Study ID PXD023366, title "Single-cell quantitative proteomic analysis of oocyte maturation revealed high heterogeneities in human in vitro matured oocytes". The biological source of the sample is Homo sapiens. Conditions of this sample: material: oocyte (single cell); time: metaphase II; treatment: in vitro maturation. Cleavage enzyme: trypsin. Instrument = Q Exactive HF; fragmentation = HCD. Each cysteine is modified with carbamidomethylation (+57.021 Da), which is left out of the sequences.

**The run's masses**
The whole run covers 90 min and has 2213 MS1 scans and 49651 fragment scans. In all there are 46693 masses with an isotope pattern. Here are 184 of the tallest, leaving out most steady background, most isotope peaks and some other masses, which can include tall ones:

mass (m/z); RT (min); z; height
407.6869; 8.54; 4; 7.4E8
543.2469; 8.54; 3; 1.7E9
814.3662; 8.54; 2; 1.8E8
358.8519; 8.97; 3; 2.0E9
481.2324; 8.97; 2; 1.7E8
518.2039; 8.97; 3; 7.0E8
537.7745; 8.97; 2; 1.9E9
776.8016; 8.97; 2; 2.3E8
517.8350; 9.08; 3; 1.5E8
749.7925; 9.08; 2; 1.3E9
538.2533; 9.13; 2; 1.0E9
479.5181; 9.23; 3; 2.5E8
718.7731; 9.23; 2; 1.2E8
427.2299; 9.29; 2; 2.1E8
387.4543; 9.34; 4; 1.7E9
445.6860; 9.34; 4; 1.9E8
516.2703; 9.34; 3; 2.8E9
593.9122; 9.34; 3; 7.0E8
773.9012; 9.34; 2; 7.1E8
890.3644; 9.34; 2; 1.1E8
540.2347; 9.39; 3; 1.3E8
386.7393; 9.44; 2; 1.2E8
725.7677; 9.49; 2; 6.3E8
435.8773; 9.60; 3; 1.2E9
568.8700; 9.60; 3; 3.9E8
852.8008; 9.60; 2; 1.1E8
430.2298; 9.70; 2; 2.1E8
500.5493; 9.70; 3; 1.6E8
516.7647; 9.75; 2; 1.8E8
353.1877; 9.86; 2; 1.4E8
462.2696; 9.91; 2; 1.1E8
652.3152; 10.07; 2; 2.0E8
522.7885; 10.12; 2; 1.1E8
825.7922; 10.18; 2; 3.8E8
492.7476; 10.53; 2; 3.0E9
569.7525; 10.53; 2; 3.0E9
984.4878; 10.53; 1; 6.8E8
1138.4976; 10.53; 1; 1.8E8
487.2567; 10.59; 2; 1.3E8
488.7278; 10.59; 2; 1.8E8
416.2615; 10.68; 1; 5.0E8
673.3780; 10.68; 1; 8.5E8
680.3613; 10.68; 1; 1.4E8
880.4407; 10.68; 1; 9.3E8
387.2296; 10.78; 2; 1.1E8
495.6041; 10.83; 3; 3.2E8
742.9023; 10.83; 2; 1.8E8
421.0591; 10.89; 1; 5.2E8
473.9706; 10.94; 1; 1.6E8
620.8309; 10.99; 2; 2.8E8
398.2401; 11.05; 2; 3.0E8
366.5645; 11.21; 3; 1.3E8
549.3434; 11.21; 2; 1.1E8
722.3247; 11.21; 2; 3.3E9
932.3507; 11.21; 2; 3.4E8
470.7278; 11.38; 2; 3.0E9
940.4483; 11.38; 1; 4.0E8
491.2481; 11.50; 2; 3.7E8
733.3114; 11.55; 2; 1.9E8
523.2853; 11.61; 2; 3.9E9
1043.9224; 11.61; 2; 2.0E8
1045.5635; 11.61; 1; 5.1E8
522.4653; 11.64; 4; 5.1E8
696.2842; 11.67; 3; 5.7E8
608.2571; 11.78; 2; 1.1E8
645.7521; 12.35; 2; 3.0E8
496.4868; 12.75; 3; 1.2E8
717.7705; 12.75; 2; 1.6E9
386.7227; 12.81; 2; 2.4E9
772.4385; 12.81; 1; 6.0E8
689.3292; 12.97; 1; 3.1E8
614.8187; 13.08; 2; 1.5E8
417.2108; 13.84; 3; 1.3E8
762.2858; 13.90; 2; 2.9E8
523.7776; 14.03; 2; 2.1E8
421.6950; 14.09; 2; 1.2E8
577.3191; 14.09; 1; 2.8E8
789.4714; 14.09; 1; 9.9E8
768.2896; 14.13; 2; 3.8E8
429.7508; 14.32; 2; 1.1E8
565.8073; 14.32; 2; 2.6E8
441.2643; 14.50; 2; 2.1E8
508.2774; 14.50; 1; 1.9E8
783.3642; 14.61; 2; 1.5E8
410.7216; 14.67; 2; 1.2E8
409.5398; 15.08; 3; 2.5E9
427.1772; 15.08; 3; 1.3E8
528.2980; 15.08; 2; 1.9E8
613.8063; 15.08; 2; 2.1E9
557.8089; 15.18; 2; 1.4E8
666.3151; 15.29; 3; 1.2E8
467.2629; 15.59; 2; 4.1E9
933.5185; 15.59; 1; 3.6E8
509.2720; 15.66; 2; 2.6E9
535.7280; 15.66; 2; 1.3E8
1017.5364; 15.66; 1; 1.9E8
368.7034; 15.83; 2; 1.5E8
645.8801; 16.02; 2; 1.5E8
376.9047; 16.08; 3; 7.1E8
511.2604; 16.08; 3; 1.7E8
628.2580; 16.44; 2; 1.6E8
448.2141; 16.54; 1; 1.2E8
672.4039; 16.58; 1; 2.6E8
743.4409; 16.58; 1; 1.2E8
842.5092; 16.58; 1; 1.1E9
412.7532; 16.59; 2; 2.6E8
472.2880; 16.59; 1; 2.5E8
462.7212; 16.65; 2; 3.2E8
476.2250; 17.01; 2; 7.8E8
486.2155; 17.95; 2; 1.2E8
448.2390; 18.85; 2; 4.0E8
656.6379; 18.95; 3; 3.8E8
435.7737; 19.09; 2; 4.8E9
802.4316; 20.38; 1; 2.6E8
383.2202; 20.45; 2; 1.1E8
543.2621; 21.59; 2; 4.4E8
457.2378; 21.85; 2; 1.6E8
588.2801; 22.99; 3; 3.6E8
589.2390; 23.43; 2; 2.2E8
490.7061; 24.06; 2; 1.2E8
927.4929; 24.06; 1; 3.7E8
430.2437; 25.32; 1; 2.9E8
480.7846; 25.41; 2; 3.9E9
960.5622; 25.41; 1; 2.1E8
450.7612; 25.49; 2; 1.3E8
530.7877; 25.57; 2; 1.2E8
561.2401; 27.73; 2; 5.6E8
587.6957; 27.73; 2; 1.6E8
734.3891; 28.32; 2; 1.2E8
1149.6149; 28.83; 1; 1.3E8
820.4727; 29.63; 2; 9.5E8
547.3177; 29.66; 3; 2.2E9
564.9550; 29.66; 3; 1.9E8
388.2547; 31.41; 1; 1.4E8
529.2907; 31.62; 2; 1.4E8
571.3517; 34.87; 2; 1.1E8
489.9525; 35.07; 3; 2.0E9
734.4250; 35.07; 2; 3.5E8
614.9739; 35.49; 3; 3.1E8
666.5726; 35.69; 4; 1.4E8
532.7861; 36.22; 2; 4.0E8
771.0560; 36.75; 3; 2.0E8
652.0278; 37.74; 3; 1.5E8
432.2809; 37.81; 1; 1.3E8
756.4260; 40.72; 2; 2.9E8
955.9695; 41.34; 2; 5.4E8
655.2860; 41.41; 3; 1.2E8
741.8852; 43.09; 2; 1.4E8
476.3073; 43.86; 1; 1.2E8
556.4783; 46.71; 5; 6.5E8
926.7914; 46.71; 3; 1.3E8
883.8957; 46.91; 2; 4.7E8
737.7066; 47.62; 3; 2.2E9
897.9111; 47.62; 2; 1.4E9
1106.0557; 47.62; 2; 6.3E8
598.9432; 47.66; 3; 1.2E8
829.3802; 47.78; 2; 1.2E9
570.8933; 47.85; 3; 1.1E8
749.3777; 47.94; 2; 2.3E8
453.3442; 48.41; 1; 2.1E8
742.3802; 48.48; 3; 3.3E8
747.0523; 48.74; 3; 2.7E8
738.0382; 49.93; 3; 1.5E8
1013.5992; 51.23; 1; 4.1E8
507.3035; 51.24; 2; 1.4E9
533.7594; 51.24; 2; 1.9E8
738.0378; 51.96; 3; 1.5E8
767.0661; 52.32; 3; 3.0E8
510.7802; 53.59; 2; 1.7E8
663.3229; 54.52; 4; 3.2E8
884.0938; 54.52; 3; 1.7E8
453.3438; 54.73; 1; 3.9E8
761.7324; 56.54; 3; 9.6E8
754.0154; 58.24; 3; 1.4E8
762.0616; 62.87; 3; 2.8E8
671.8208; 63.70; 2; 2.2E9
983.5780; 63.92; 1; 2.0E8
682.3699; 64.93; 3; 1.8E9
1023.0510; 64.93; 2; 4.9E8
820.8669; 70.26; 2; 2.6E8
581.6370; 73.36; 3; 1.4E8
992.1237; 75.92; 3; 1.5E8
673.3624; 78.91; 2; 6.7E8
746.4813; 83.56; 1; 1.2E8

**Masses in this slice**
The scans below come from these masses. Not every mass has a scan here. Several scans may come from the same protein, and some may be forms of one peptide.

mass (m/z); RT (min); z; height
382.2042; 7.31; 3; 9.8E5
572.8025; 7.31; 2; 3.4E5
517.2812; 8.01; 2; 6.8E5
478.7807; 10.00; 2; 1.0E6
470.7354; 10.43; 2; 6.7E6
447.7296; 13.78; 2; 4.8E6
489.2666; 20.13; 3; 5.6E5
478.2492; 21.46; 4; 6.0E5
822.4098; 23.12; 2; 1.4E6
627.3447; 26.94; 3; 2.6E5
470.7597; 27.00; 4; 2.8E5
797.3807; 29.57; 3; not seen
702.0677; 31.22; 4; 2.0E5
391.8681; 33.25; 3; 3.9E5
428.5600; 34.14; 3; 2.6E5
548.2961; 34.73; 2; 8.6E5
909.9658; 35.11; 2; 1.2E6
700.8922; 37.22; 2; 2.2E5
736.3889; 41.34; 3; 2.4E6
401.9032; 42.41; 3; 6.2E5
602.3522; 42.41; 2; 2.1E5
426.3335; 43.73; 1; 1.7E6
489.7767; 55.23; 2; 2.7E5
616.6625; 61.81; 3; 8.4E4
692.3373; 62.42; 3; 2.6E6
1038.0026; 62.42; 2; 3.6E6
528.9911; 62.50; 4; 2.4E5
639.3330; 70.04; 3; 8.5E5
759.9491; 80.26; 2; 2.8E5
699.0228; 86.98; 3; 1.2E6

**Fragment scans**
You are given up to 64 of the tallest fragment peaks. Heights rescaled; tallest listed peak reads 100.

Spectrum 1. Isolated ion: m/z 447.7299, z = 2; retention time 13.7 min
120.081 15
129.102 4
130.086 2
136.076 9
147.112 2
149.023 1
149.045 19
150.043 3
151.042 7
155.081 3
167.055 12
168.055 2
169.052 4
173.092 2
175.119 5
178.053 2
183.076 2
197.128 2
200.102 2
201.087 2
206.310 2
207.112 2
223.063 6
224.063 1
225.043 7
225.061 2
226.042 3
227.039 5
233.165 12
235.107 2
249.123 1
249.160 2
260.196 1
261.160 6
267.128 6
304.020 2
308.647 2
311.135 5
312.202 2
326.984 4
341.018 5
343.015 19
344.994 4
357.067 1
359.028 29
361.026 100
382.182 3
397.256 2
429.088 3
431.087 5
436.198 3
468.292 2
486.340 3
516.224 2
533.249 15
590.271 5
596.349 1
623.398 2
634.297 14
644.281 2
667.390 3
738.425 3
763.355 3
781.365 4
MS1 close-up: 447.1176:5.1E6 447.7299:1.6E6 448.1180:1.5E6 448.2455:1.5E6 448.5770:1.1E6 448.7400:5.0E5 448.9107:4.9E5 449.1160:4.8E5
Call: LFTPCTR, probability 0.99
Source protein: Growth/differentiation factor 9 (GDF9, O60383)
Fragment assignments:
* 533.249 = y4
* 120.081 = immonium F
* 634.297 = y5
* 233.165 = a2
* 261.160 = b2
* 267.128 = y4++
* 175.119 = y1
* 781.365 = y6
* 382.182 = y6-H2O++
* 436.198 = y3
* 763.355 = y6-H2O
* 308.647 = y5-H2O++
* 516.224 = y4-NH3
Probable second peptide in the scan: EAQLYAAQAHLK [z=3] - y1 147.112, b2 201.087, y2 260.196, y3 397.256, y4 468.292, y5 596.349, y6 667.390, y7 738.425

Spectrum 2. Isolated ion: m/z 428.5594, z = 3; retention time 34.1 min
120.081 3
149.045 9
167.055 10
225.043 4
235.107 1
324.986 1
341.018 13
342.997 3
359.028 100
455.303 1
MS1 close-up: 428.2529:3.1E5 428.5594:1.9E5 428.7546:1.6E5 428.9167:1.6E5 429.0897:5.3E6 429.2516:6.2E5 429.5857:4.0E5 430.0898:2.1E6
Call: DFTELPHSPLK, probability 0.60; else something unlisted, probability 0.40
Source protein: WD repeat, SAM and U-box domain-containing protein 1 (WDSUB1, Q8N9V3), if the peptide is right
Fragment assignments:
* 120.081 = immonium F
* 235.107 = a2

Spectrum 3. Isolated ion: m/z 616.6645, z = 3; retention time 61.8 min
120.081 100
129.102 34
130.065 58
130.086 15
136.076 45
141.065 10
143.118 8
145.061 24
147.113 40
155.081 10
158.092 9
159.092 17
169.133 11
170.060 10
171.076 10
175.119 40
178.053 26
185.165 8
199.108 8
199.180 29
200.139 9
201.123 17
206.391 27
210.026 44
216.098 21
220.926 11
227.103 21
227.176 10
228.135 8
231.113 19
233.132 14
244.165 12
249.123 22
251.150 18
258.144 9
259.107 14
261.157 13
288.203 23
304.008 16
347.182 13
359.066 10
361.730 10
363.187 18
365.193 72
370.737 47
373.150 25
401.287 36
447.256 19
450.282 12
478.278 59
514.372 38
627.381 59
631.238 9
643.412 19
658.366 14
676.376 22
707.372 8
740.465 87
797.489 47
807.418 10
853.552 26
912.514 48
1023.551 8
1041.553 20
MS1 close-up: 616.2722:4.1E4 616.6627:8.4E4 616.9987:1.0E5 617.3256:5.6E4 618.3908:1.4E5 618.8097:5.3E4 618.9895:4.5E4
Call: unassigned

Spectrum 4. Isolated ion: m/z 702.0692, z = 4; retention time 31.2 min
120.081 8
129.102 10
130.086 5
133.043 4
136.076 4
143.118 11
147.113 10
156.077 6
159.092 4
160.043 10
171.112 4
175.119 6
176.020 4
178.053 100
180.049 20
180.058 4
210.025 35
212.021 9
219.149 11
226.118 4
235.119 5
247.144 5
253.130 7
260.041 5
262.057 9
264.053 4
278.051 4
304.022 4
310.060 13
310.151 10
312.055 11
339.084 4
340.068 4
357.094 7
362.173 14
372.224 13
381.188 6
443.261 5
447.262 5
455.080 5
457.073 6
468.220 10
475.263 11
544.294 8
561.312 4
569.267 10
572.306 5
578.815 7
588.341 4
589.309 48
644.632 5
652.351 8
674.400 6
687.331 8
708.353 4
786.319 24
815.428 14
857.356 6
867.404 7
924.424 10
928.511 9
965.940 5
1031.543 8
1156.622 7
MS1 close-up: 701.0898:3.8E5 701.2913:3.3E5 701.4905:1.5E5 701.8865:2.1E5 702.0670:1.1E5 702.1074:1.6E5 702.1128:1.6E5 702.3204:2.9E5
Call: GLTEGLHGFHVHEFGDNTAGCTSAGPH, probability 0.90
Source protein: Superoxide dismutase [Cu-Zn] (SOD1, P00441)
Fragment assignments:
* 786.319 = y8
* 143.118 = a2
* 569.267 = y6
* 468.220 = y5
* 924.424 = b17++
* 310.151 = y3
* 120.081 = immonium F
* 867.404 = b16++
* 253.130 = y2
* 381.188 = y4
* 156.077 = y1
* 857.356 = y9
* 965.940 = b18-H2O++
* 235.119 = y2-H2O
* 171.112 = b2
* 133.043 = immonium C(cam)

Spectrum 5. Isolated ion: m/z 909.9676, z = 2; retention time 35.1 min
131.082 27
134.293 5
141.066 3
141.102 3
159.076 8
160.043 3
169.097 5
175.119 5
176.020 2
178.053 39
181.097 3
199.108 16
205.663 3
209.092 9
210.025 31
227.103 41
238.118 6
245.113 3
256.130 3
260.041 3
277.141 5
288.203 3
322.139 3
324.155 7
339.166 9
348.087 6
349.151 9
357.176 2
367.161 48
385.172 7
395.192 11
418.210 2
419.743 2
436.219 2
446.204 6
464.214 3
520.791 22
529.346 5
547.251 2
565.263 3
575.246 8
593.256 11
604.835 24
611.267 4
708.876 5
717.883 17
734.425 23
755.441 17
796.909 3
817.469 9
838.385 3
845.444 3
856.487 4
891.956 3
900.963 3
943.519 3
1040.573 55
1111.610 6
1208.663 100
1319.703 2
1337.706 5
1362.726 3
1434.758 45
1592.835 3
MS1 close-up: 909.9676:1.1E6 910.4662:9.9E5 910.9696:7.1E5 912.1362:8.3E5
Call: EPGTPEPAPSTPEAAVLR, probability 0.99
Source protein: Bcl-2-like protein 10 (BCL2L10, Q9HD36)
Fragment assignments:
* 1208.663 = y12
* 1040.573 = y10
* 367.161 = b4-H2O
* 1434.758 = y14
* 227.103 = b2
* 131.082 = int. GT-CO
* 604.835 = y12++
* 520.791 = y10++
* 755.441 = y7
* 717.883 = y14++
* 199.108 = a2
* 395.192 = int. PEPA
* 593.256 = b6-H2O
* 209.092 = b2-H2O
* 159.076 = int. GT
* 324.155 = int. PEP
* 385.172 = b4
* 1111.610 = y11
* 175.119 = y1
* 169.097 = int. PA
* 529.346 = y5
* 1337.706 = y13
* 708.876 = y14-H2O++
* 856.487 = y8
* 611.267 = b6
* 943.519 = y9
* 845.444 = y17++
* 900.963 = precursor-H2O++
* 288.203 = y2
* 464.214 = b5-H2O
* 141.102 = int. PA-CO
* 256.130 = a3
* 141.066 = int. GT-H2O
* 1592.835 = y16
* 1319.703 = y13-H2O
* 357.176 = a4

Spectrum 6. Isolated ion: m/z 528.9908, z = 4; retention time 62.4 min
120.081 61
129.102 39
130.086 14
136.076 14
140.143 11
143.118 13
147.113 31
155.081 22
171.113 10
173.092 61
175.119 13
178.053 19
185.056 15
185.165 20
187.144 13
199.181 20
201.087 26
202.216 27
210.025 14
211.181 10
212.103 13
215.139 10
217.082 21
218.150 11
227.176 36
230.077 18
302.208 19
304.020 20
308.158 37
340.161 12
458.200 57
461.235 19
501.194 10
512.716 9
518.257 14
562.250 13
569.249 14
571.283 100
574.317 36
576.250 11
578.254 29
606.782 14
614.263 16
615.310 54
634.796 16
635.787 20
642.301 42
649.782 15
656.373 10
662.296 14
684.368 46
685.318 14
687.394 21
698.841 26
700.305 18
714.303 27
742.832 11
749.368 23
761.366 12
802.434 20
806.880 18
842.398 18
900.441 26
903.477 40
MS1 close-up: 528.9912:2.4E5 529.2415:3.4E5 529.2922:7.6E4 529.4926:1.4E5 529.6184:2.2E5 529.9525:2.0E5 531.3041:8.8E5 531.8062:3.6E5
Call: AEDNADTLALVFEAPNQEK with a calcium ion in place of two protons (+37.947 Da) (unlocalised), probability 0.90
Source protein: Proliferating cell nuclear antigen (PCNA, P12004)
Fragment assignments:
* 120.081 = immonium F
* 173.092 = a2
* 615.310 = y5
* 642.301 = y11++
* 129.102 = y1-H2O
* 308.158 = y5++
* 147.113 = y1
* 201.087 = b2
* 698.841 = y12++
* 749.368 = y13++
* 806.880 = y14++
* 842.398 = y15++
* 606.782 = y10++
* 130.086 = y1-NH3
* 518.257 = y4
* 340.161 = int. PNQ
* 501.194 = b5

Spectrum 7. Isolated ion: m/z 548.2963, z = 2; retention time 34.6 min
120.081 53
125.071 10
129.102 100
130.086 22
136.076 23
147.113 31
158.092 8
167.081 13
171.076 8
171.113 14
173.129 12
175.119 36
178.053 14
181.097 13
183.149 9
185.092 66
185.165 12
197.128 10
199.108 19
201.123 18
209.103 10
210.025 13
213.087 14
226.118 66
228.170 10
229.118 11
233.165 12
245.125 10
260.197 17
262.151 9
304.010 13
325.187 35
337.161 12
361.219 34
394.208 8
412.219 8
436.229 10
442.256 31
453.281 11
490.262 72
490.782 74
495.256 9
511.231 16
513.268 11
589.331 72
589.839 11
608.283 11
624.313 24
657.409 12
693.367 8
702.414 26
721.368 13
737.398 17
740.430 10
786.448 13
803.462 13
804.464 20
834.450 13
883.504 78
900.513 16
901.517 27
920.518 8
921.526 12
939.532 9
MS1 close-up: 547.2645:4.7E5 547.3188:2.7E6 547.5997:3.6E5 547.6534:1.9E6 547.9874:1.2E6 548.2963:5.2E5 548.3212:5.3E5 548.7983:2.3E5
Call: DPPEHFILK, probability 0.99
Source protein: Arginase-2, mitochondrial (ARG2, P78540)
Fragment assignments:
* 129.102 = y1-H2O
* 883.504 = y7
* 490.782 = y8++
* 185.092 = a2
* 120.081 = immonium F
* 442.256 = y7++
* 147.113 = y1
* 624.313 = int. PEHFI
* 130.086 = y1-NH3
* 737.398 = int. PEHFIL
* 260.197 = y2
* 511.231 = int. PEHF
* 213.087 = b2
* 786.448 = y6
* 721.368 = int. PPEHFI
* 657.409 = y5
* 608.283 = int. PPEHF

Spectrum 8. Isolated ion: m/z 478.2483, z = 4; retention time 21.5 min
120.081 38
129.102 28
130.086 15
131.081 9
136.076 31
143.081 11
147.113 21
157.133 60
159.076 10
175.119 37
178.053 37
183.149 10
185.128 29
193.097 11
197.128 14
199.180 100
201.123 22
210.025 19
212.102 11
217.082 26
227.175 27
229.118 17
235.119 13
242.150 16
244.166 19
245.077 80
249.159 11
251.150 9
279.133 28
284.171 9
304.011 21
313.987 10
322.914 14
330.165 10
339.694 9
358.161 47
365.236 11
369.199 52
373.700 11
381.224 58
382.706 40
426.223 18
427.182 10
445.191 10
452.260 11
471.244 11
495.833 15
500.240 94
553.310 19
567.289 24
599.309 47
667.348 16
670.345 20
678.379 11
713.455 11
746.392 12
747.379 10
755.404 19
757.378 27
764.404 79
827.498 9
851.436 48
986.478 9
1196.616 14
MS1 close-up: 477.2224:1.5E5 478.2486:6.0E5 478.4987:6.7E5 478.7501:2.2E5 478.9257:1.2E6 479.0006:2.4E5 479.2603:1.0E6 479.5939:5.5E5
Call: LATGFSHPLTQSAVMGHR, probability 0.99
Source protein: Cytochrome b-245 chaperone 1 (CYBC1, Q9BQA9)
Fragment assignments:
* 500.240 = y4
* 157.133 = a2
* 369.199 = y3
* 599.309 = y5
* 120.081 = immonium F
* 175.119 = y1
* 185.128 = b2
* 757.378 = y7
* 670.345 = y6
* 667.348 = y12++
* 1196.616 = y11
* 986.478 = y9
Probable second peptide in the scan: LLDELSPNTAPHK [z=3] - y1 147.113, b2 227.175, y2 284.171, y3 381.224, y4 452.260, b4 471.244, y5 553.310, y7 764.404, y8 851.436

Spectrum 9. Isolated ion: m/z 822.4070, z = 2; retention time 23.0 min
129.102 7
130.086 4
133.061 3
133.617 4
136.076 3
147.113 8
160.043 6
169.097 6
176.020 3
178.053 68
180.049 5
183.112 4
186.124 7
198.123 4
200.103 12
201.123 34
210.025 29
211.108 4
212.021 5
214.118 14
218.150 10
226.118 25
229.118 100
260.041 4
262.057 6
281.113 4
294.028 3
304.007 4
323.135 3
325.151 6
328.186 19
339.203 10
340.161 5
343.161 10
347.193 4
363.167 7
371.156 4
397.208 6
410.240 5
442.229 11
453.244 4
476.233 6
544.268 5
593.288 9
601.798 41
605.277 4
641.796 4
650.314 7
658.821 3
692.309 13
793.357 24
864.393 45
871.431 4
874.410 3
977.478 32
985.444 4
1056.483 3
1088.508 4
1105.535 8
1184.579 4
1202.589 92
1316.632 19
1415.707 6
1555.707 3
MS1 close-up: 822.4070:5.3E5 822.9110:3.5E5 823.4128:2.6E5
Call: VEVNPQLATSEEEAK, probability 0.99
Source protein: Arginase-2, mitochondrial (ARG2, P78540)
Fragment assignments:
* 229.118 = b2
* 1202.589 = y11
* 864.393 = y8
* 601.798 = y11++
* 201.123 = a2
* 977.478 = y9
* 226.118 = int. PQ
* 793.357 = y7
* 1316.632 = y12
* 328.186 = b3
* 214.118 = int. VN
* 692.309 = y6
* 442.229 = b4
* 339.203 = int. PQL
* 218.150 = y2
* 343.161 = int. EVN
* 593.288 = y11-NH3++
* 147.113 = y1
* 1105.535 = y10
* 650.314 = b6-NH3
* 186.124 = int. VN-CO
* 129.102 = y1-H2O
* 325.151 = int. EVN-H2O
* 1415.707 = y13
* 476.233 = y4
* 340.161 = int. NPQ
* 410.240 = int. PQLA
* 544.268 = y10-H2O++
* 1088.508 = y10-NH3
* 1184.579 = y11-H2O
* 605.277 = y5
* 347.193 = y3
* 211.108 = b2-H2O
* 198.123 = int. PQ-CO
* 130.086 = y1-NH3
* 453.244 = int. NPQL
* 658.821 = y12++

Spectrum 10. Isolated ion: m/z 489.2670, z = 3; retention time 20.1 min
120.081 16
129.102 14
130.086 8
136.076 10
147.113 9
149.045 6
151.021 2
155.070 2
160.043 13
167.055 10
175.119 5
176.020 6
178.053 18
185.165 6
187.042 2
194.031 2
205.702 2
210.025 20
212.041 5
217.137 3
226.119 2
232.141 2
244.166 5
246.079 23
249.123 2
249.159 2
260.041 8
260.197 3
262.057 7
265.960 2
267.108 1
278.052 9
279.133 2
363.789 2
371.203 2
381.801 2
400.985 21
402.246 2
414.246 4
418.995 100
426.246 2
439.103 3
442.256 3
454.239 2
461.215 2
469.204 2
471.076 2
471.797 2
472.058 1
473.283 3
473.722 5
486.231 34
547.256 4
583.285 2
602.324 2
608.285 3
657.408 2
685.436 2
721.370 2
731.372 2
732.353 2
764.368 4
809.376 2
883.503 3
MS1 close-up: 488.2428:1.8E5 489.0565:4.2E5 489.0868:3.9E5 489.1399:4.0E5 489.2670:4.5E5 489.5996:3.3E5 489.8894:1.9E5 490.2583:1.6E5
Compared with scan 7, this peptide measures about 370.20 Da heavier. The peaks in common include that scan's y1, y2, y5, y7 and y7++. Moved by the same mass: that scan's b2 to 583.285 (b5 here).
Call: RDVDPPEHFILK, probability 0.99
Source protein: Arginase-2, mitochondrial (ARG2, P78540)
Fragment assignments:
* 486.231 = b4
* 120.081 = immonium F
* 129.102 = y1-H2O
* 147.113 = y1
* 130.086 = y1-NH3
* 473.722 = b8++
* 547.256 = b9++
* 883.503 = y7
* 260.197 = y2
* 442.256 = y7++
* 608.285 = int. PPEHF
* 583.285 = b5
* 469.204 = b4-NH3
* 721.370 = int. PPEHFI
* 809.376 = b7
* 371.203 = b3
* 657.408 = y5
* 461.215 = int. PPEH

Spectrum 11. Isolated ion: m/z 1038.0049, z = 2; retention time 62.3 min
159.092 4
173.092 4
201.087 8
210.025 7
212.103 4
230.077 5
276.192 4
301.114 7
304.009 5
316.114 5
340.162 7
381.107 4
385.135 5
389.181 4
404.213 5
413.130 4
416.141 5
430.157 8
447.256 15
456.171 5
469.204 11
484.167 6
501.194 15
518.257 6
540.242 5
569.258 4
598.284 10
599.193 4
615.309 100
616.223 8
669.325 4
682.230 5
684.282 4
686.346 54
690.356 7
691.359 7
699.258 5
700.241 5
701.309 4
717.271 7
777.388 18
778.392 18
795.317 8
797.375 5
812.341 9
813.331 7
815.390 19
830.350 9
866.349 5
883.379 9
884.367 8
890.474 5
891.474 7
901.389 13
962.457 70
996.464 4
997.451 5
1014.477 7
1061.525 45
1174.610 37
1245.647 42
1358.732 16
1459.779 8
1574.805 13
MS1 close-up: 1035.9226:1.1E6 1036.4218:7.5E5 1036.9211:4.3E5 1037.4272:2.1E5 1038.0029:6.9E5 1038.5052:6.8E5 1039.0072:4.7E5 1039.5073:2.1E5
Relative to scan 6, this peptide measures about 37.94 Da lighter. Recurring here: that scan's b2, b5, y4 and y5.
Call: AEDNADTLALVFEAPNQEK, probability 0.99
Source protein: Proliferating cell nuclear antigen (PCNA, P12004)
Fragment assignments:
* 615.309 = y5
* 962.457 = y8
* 686.346 = y6
* 1061.525 = y9
* 1245.647 = y11
* 1174.610 = y10
* 815.390 = y7
* 1358.732 = y12
* 501.194 = b5
* 901.389 = b9
* 1574.805 = y14
* 469.204 = int. PNQE
* 598.284 = y5-NH3
* 830.350 = b8
* 883.379 = b9-H2O
* 812.341 = b8-H2O
* 201.087 = b2
* 430.157 = b4
* 616.223 = b6
* 1459.779 = y13
* 884.367 = b9-NH3
* 301.114 = int. DNA
* 340.162 = int. PNQ
* 1014.477 = b10
* 813.331 = b8-NH3
* 717.271 = b7
* 484.167 = b5-NH3
* 518.257 = y4
* 700.241 = b7-NH3
* 997.451 = b10-NH3
* 797.375 = y7-H2O
* 316.114 = b3
* 416.141 = int. DNAD
* 230.077 = int. DN
* 404.213 = y3
* 699.258 = b7-H2O
* 173.092 = a2
* 599.193 = b6-NH3
* 413.130 = b4-NH3
* 996.464 = b10-H2O
* 669.325 = y6-NH3
* 212.103 = int. PN

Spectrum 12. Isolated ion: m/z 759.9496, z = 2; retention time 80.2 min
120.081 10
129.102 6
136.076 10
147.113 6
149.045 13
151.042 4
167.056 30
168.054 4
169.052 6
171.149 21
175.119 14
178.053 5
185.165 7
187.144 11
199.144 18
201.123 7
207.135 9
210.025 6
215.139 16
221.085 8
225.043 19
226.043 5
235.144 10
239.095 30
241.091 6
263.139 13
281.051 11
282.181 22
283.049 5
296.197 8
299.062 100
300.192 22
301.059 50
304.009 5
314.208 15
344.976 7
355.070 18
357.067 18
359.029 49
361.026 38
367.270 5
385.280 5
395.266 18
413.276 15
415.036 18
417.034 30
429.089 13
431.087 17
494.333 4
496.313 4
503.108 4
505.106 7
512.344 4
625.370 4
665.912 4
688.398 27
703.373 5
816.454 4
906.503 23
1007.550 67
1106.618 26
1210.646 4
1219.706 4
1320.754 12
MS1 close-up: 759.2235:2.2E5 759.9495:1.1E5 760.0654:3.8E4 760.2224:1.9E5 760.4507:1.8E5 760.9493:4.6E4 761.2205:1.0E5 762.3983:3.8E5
Call: VVTLVTFAGTLLER, probability 0.99
Source protein: Bcl-2-like protein 10 (BCL2L10, Q9HD36)
Fragment assignments:
* 1007.550 = y9
* 688.398 = y6
* 1106.618 = y10
* 906.503 = y8
* 282.181 = b3-H2O
* 300.192 = b3
* 171.149 = a2
* 199.144 = b2
* 395.266 = b4-H2O
* 413.276 = b4
* 314.208 = int. VTL
* 175.119 = y1
* 1320.754 = y12
* 120.081 = immonium F
* 296.197 = int. VTL-H2O
* 385.280 = a4
* 1219.706 = y11
* 494.333 = b5-H2O
* 512.344 = b5

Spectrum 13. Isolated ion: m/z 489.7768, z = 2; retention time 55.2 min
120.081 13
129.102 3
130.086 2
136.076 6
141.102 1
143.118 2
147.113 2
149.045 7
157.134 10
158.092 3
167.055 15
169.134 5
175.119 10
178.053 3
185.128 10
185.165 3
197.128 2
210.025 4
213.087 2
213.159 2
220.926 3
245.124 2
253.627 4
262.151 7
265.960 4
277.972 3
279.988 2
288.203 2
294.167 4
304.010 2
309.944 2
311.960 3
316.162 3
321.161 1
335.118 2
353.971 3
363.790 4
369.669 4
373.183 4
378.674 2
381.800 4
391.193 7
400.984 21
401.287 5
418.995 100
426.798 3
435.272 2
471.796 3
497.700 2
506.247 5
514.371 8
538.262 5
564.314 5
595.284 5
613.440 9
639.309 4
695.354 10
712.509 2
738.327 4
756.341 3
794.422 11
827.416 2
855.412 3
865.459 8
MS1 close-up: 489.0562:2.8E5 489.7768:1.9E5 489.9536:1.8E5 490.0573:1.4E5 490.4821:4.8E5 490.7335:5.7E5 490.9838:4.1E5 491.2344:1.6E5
Call: IAVMELFR, probability 0.99
Source protein: DNA damage-binding protein 1 (DDB1, Q16531)
Fragment assignments:
* 120.081 = immonium F
* 794.422 = y6
* 175.119 = y1
* 157.134 = a2
* 695.354 = y5
* 185.128 = b2
* 865.459 = y7
* 564.314 = y4
* 158.092 = y1-NH3
* 435.272 = y3

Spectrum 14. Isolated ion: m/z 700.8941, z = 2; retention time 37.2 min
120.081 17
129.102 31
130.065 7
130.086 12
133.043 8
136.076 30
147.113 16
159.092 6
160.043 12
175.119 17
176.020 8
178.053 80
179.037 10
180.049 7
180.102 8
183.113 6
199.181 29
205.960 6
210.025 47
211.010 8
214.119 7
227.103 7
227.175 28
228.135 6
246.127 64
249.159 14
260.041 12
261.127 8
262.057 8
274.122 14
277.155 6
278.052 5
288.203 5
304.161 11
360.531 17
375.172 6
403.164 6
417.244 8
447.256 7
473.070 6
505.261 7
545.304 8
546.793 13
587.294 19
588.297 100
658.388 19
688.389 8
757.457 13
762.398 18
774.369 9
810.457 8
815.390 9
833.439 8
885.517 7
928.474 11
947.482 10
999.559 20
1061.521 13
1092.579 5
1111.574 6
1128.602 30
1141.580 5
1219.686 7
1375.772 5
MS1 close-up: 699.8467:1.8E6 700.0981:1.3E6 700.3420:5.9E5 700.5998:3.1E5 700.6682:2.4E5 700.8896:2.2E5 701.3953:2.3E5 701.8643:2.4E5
Call: LLINNAGSLGDVSK, probability 0.90
Source protein: Sepiapterin reductase (SPR, P35270)
Fragment assignments:
* 129.102 = y1-H2O
* 199.181 = a2
* 227.175 = b2
* 762.398 = y8
* 147.113 = y1
* 1061.521 = y11
* 130.086 = y1-NH3
* 947.482 = y10
* 833.439 = y9
* 505.261 = y5

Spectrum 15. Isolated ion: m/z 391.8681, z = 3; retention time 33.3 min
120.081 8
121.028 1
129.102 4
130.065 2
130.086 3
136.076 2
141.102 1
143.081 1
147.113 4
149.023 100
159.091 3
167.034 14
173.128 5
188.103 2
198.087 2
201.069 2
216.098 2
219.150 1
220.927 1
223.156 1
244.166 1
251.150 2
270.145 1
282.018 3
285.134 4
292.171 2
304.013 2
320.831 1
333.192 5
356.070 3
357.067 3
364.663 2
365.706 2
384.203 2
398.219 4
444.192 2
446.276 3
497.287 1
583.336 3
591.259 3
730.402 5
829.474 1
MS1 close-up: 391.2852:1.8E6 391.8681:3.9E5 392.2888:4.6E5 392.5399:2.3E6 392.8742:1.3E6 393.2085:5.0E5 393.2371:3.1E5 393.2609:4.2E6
Call: M[+15.9949]NT[-18.0106]VFHIWK, probability 0.85; else something unlisted, probability 0.15
Source protein: Protein NipSnap homolog 3A (NIPSNAP3A, Q9UFN0)
Fragment assignments:
* 120.081 = immonium F
* 730.402 = y5
* 333.192 = y2
* 129.102 = y1-H2O
* 147.113 = y1
* 398.219 = int. FHI
* 130.086 = y1-NH3
* 446.276 = y3
* 159.091 = immonium W
* 591.259 = b5
* 583.336 = y4
* 364.663 = b6++
* 292.171 = y4++
* 384.203 = int. VFH
* 365.706 = y5++
* 198.087 = b2-CH4SO
* 444.192 = b4
* 497.287 = int. VFHI
* 829.474 = y6

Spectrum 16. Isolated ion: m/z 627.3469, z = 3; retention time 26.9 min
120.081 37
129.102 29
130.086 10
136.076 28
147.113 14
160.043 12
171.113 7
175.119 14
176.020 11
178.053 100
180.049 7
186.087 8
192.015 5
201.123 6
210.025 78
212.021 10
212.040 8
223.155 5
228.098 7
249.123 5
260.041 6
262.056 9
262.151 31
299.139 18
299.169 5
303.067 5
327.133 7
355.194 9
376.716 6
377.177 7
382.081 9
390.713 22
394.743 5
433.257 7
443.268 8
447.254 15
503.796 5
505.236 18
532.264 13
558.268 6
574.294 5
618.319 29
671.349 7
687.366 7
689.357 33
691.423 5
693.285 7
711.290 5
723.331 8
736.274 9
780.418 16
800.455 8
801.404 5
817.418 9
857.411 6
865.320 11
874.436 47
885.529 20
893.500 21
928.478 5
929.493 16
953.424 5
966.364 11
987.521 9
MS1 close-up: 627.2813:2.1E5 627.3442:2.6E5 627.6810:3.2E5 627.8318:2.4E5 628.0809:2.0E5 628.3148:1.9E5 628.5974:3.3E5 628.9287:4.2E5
Call: KLMHQAALLGQALQDSR, probability 0.99
Source protein: Thioredoxin reductase 1, cytoplasmic (TXNRD1, Q16881)
Fragment assignments:
* 874.436 = y8
* 689.357 = y6
* 262.151 = y2
* 618.319 = y5
* 390.713 = b7++
* 893.500 = b8
* 505.236 = y4
* 780.418 = b7
* 447.254 = b8++
* 175.119 = y1
* 987.521 = y9
* 817.418 = y7
* 355.194 = b6++
* 377.177 = y3
* 671.349 = y6-H2O
* 857.411 = y8-NH3
* 503.796 = b9++
* 299.169 = int. LGQ

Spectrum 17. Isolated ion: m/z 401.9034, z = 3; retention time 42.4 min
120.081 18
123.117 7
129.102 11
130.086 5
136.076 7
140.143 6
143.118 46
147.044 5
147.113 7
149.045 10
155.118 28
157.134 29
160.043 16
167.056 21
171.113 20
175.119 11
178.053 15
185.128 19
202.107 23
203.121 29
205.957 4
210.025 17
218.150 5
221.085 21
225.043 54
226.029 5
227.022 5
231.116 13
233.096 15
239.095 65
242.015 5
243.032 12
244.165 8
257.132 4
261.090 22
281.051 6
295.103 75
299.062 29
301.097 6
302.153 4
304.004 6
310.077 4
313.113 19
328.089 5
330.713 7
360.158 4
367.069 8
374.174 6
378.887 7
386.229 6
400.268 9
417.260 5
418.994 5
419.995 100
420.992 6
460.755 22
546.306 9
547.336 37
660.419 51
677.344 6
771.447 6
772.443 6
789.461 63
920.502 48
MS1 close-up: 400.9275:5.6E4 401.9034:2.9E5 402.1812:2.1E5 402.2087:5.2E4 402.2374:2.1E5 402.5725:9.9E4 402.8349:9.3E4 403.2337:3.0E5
Against scan 13, this peptide measures about 225.15 Da heavier. Shared peaks include scan 13's b2. Moved by the same mass: scan 13's y1 to 400.268 (y3 here), y3 to 660.419 (y5 here), y4 to 789.461 (y6 here), y5 to 920.502 (y7 here).
Call: IAVMELFRPK, probability 0.99
Source protein: DNA damage-binding protein 1 (DDB1, Q16531)
Fragment assignments:
* 789.461 = y6
* 660.419 = y5
* 920.502 = y7
* 547.336 = y4
* 157.134 = a2
* 460.755 = y7++
* 185.128 = b2
* 120.081 = immonium F
* 129.102 = y1-H2O
* 546.306 = int. ELFR
* 400.268 = y3
* 244.165 = y2
* 147.113 = y1
* 330.713 = y5++
* 386.229 = y6-H2O++
* 771.447 = y6-H2O
* 374.174 = int. MEL
* 417.260 = int. LFR
* 130.086 = y1-NH3
* 360.158 = int. VME
* 302.153 = int. AVM

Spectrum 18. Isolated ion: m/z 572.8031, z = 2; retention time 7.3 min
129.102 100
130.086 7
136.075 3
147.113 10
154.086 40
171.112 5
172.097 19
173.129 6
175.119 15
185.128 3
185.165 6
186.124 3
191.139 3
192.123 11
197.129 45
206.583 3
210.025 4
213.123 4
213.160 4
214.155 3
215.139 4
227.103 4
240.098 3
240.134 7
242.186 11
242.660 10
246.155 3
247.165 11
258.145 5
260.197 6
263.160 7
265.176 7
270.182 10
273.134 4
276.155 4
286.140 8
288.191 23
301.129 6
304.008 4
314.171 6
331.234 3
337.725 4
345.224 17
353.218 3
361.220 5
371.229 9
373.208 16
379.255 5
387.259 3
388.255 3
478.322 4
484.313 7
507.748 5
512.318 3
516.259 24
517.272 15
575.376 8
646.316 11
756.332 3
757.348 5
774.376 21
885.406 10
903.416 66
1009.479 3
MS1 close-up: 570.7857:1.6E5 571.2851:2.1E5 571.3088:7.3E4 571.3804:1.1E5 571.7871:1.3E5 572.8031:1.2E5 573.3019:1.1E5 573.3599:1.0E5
Call: LKEQEGDVAR, probability 0.99
Source protein: Bcl-2-like protein 10 (BCL2L10, Q9HD36)
Fragment assignments:
* 903.416 = y8
* 516.259 = y9++
* 774.376 = y7
* 345.224 = y3
* 175.119 = y1
* 517.272 = y5
* 242.186 = b2
* 646.316 = y6
* 885.406 = y8-H2O
* 371.229 = b3
* 286.140 = int. DVA
* 757.348 = y7-NH3
* 507.748 = y9-NH3++
* 246.155 = y2
* 353.218 = b3-H2O

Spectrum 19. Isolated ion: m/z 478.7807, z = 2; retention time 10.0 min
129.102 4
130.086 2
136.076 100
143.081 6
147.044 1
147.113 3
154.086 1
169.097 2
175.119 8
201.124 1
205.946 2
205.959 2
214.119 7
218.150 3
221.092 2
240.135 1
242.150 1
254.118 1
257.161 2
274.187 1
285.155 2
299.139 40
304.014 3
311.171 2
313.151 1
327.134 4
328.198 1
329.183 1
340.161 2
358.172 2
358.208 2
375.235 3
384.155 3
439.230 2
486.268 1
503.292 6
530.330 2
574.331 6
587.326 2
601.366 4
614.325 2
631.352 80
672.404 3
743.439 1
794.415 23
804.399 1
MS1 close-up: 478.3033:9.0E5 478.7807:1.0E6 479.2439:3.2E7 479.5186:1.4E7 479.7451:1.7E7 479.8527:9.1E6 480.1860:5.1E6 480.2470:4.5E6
Call: AAAAAAALQAK, probability 0.90
Source protein: Large ribosomal subunit protein uL4 (RPL4, P36578)
Fragment assignments:
* 214.119 = b3
* 143.081 = b2
* 129.102 = y1-H2O
* 601.366 = y6
* 672.404 = y7
* 218.150 = y2
* 147.113 = y1
* 285.155 = b4
* 130.086 = y1-NH3
* 530.330 = y5
* 257.161 = a4
* 201.124 = y2-NH3
* 329.183 = y3-NH3
* 328.198 = y3-H2O
* 743.439 = y8

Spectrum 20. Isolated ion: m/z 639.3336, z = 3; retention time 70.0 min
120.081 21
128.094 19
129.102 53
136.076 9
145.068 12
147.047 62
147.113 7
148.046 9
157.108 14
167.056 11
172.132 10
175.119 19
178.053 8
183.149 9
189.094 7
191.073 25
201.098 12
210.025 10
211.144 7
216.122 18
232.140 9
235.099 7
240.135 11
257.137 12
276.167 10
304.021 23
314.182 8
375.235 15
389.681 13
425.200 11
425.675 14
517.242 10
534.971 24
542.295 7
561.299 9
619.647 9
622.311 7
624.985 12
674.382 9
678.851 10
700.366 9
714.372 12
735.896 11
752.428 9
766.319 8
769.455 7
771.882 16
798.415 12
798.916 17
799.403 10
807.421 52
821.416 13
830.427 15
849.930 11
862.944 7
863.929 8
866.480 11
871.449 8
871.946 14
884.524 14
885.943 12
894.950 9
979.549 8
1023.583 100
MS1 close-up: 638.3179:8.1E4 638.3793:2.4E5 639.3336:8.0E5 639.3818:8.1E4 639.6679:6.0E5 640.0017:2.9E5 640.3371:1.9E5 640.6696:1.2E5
Call: no confident match

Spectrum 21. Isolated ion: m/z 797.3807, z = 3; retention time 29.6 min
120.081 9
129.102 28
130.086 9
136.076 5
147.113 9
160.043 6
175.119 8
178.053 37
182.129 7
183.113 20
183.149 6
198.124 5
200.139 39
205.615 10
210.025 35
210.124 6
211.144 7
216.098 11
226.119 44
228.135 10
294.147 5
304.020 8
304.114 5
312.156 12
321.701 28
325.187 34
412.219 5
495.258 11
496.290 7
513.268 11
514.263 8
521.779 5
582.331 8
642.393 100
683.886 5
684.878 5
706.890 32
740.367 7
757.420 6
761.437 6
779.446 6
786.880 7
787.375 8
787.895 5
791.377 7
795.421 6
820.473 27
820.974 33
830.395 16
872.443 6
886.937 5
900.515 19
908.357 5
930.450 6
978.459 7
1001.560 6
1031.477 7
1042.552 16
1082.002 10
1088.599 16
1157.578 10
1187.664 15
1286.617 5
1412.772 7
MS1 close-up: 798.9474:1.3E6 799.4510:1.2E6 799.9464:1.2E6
Call: QVTSN[+0.9840]SLSGTQEDGLDDPRLEK, probability 0.98
Source protein: Alpha-2-macroglobulin receptor-associated protein (LRPAP1, P30533)
Fragment assignments:
* 642.393 = y5
* 200.139 = a2
* 129.102 = y1-H2O
* 321.701 = y5++
* 1042.552 = y9
* 830.395 = y15++
* 312.156 = b3-NH3
* 513.268 = y9-NH3++
* 1157.578 = y10
* 228.135 = b2
* 1082.002 = y20++
* 130.086 = y1-NH3
* 147.113 = y1
* 787.375 = y14++ iso1
* 1031.477 = y19++
* 791.377 = precursor-H2O+++
* 786.880 = y14++
* 496.290 = int. PRLE
* 757.420 = y6
* 872.443 = y7
* 930.450 = y17++
* 210.124 = b2-H2O
* 304.114 = int. TSN[+0.9840]
* 1286.617 = y11
* 521.779 = y9++
* 886.937 = y16++

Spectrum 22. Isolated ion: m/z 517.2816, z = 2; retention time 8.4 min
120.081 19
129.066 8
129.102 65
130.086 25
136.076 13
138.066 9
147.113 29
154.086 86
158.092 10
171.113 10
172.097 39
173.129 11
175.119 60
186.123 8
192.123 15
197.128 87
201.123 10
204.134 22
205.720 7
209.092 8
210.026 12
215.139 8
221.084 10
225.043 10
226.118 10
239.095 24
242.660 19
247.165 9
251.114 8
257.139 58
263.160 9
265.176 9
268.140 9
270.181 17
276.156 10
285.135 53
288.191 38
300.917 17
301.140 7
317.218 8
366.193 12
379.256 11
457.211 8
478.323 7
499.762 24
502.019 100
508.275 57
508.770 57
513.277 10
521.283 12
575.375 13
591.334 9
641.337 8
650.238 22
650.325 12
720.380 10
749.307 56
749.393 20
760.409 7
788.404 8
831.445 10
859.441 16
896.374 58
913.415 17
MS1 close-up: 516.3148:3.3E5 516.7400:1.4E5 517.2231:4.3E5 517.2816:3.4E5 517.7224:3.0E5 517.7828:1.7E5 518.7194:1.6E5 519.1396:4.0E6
Call: QRVEQFAR, probability 0.99
Source protein: Serine hydroxymethyltransferase, mitochondrial (SHMT2, P34897)
Fragment assignments:
* 175.119 = y1
* 257.139 = b4++
* 508.770 = precursor-NH3++
* 508.275 = precursor-H2O++
* 749.393 = y6
* 120.081 = immonium F
* 859.441 = b7
* 650.325 = y5
* 521.283 = y4
* 366.193 = y6-H2O++
* 158.092 = y1-NH3
* 513.277 = b4
* 831.445 = a7
* 268.140 = b2-NH3
* 641.337 = b5
* 788.404 = b6
* 760.409 = a6

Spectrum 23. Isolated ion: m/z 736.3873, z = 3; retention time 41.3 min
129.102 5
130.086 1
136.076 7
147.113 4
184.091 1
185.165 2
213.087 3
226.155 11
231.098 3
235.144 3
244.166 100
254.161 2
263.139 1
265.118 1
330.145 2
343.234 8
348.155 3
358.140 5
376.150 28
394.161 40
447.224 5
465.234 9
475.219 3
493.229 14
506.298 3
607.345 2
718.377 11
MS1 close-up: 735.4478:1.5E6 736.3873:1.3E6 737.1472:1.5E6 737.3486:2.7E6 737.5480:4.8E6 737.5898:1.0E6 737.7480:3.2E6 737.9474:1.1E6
Call: IEEVPELPLVVEDKVEGYK with a sodium ion in place of a proton (+21.982 Da) (unlocalised), probability 0.40; else something unlisted, probability 0.60
Source protein: Large ribosomal subunit protein uL4 (RPL4, P36578), if the peptide is right
Fragment assignments:
* 394.161 = b3
* 376.150 = b3-H2O
* 493.229 = b4
* 465.234 = a4
* 136.076 = immonium Y
* 129.102 = y1-H2O
* 147.113 = y1
* 475.219 = b4-H2O
* 265.118 = b2
* 130.086 = y1-NH3

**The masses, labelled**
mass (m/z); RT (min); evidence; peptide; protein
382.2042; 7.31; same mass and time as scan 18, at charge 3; LKEQEGDVAR; BCL2L10
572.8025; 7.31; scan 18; LKEQEGDVAR; BCL2L10
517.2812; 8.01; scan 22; QRVEQFAR; SHMT2
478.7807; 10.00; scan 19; AAAAAAALQAK; RPL4
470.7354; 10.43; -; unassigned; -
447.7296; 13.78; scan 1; LFTPCTR; GDF9
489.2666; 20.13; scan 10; RDVDPPEHFILK; ARG2
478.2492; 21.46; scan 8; LATGFSHPLTQSAVMGHR; CYBC1
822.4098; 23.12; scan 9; VEVNPQLATSEEEAK; ARG2
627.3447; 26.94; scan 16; KLMHQAALLGQALQDSR; TXNRD1
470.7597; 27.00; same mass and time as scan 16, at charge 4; KLMHQAALLGQALQDSR; TXNRD1
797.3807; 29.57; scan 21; QVTSN[+0.9840]SLSGTQEDGLDDPRLEK; LRPAP1
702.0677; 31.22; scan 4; GLTEGLHGFHVHEFGDNTAGCTSAGPH; SOD1
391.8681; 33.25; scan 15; M[+15.9949]NT[-18.0106]VFHIWK; NIPSNAP3A
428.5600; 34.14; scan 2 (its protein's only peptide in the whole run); DFTELPHSPLK (uncertain); WDSUB1, if the peptide is right (rests on one peptide)
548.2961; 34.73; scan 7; DPPEHFILK; ARG2
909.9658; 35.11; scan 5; EPGTPEPAPSTPEAAVLR; BCL2L10
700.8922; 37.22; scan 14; LLINNAGSLGDVSK; SPR
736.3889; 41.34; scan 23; IEEVPELPLVVEDKVEGYK plus a sodium ion in place of a proton (+21.982 Da), site not determined (only a guess); RPL4, if the peptide is right
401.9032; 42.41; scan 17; IAVMELFRPK; DDB1
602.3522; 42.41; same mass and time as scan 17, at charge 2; IAVMELFRPK; DDB1
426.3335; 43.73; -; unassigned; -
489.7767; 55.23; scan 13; IAVMELFR; DDB1
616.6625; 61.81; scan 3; unassigned; -
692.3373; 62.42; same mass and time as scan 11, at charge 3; AEDNADTLALVFEAPNQEK; PCNA
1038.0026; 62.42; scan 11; AEDNADTLALVFEAPNQEK; PCNA
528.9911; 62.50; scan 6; AEDNADTLALVFEAPNQEK with a calcium ion in place of two protons (+37.947 Da); the site is not settled; PCNA
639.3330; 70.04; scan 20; unassigned; -
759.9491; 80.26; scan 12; VVTLVTFAGTLLER; BCL2L10
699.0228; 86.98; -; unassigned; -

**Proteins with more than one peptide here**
- Scans 5, 12 and 18: 3 peptides of Bcl-2-like protein 10 (BCL2L10, Q9HD36). These scans cover residues 33-50, 97-110 and 127-136 of its 204 residues.
- Scans 7, 9 and 10: 3 peptides of Arginase-2, mitochondrial (ARG2, P78540). These scans cover residues 199-210 and 295-309 of its 354 residues.
- Scans 13 and 17: 2 peptides of DNA damage-binding protein 1 (DDB1, Q16531). These scans cover residues 61-70 of its 1140 residues.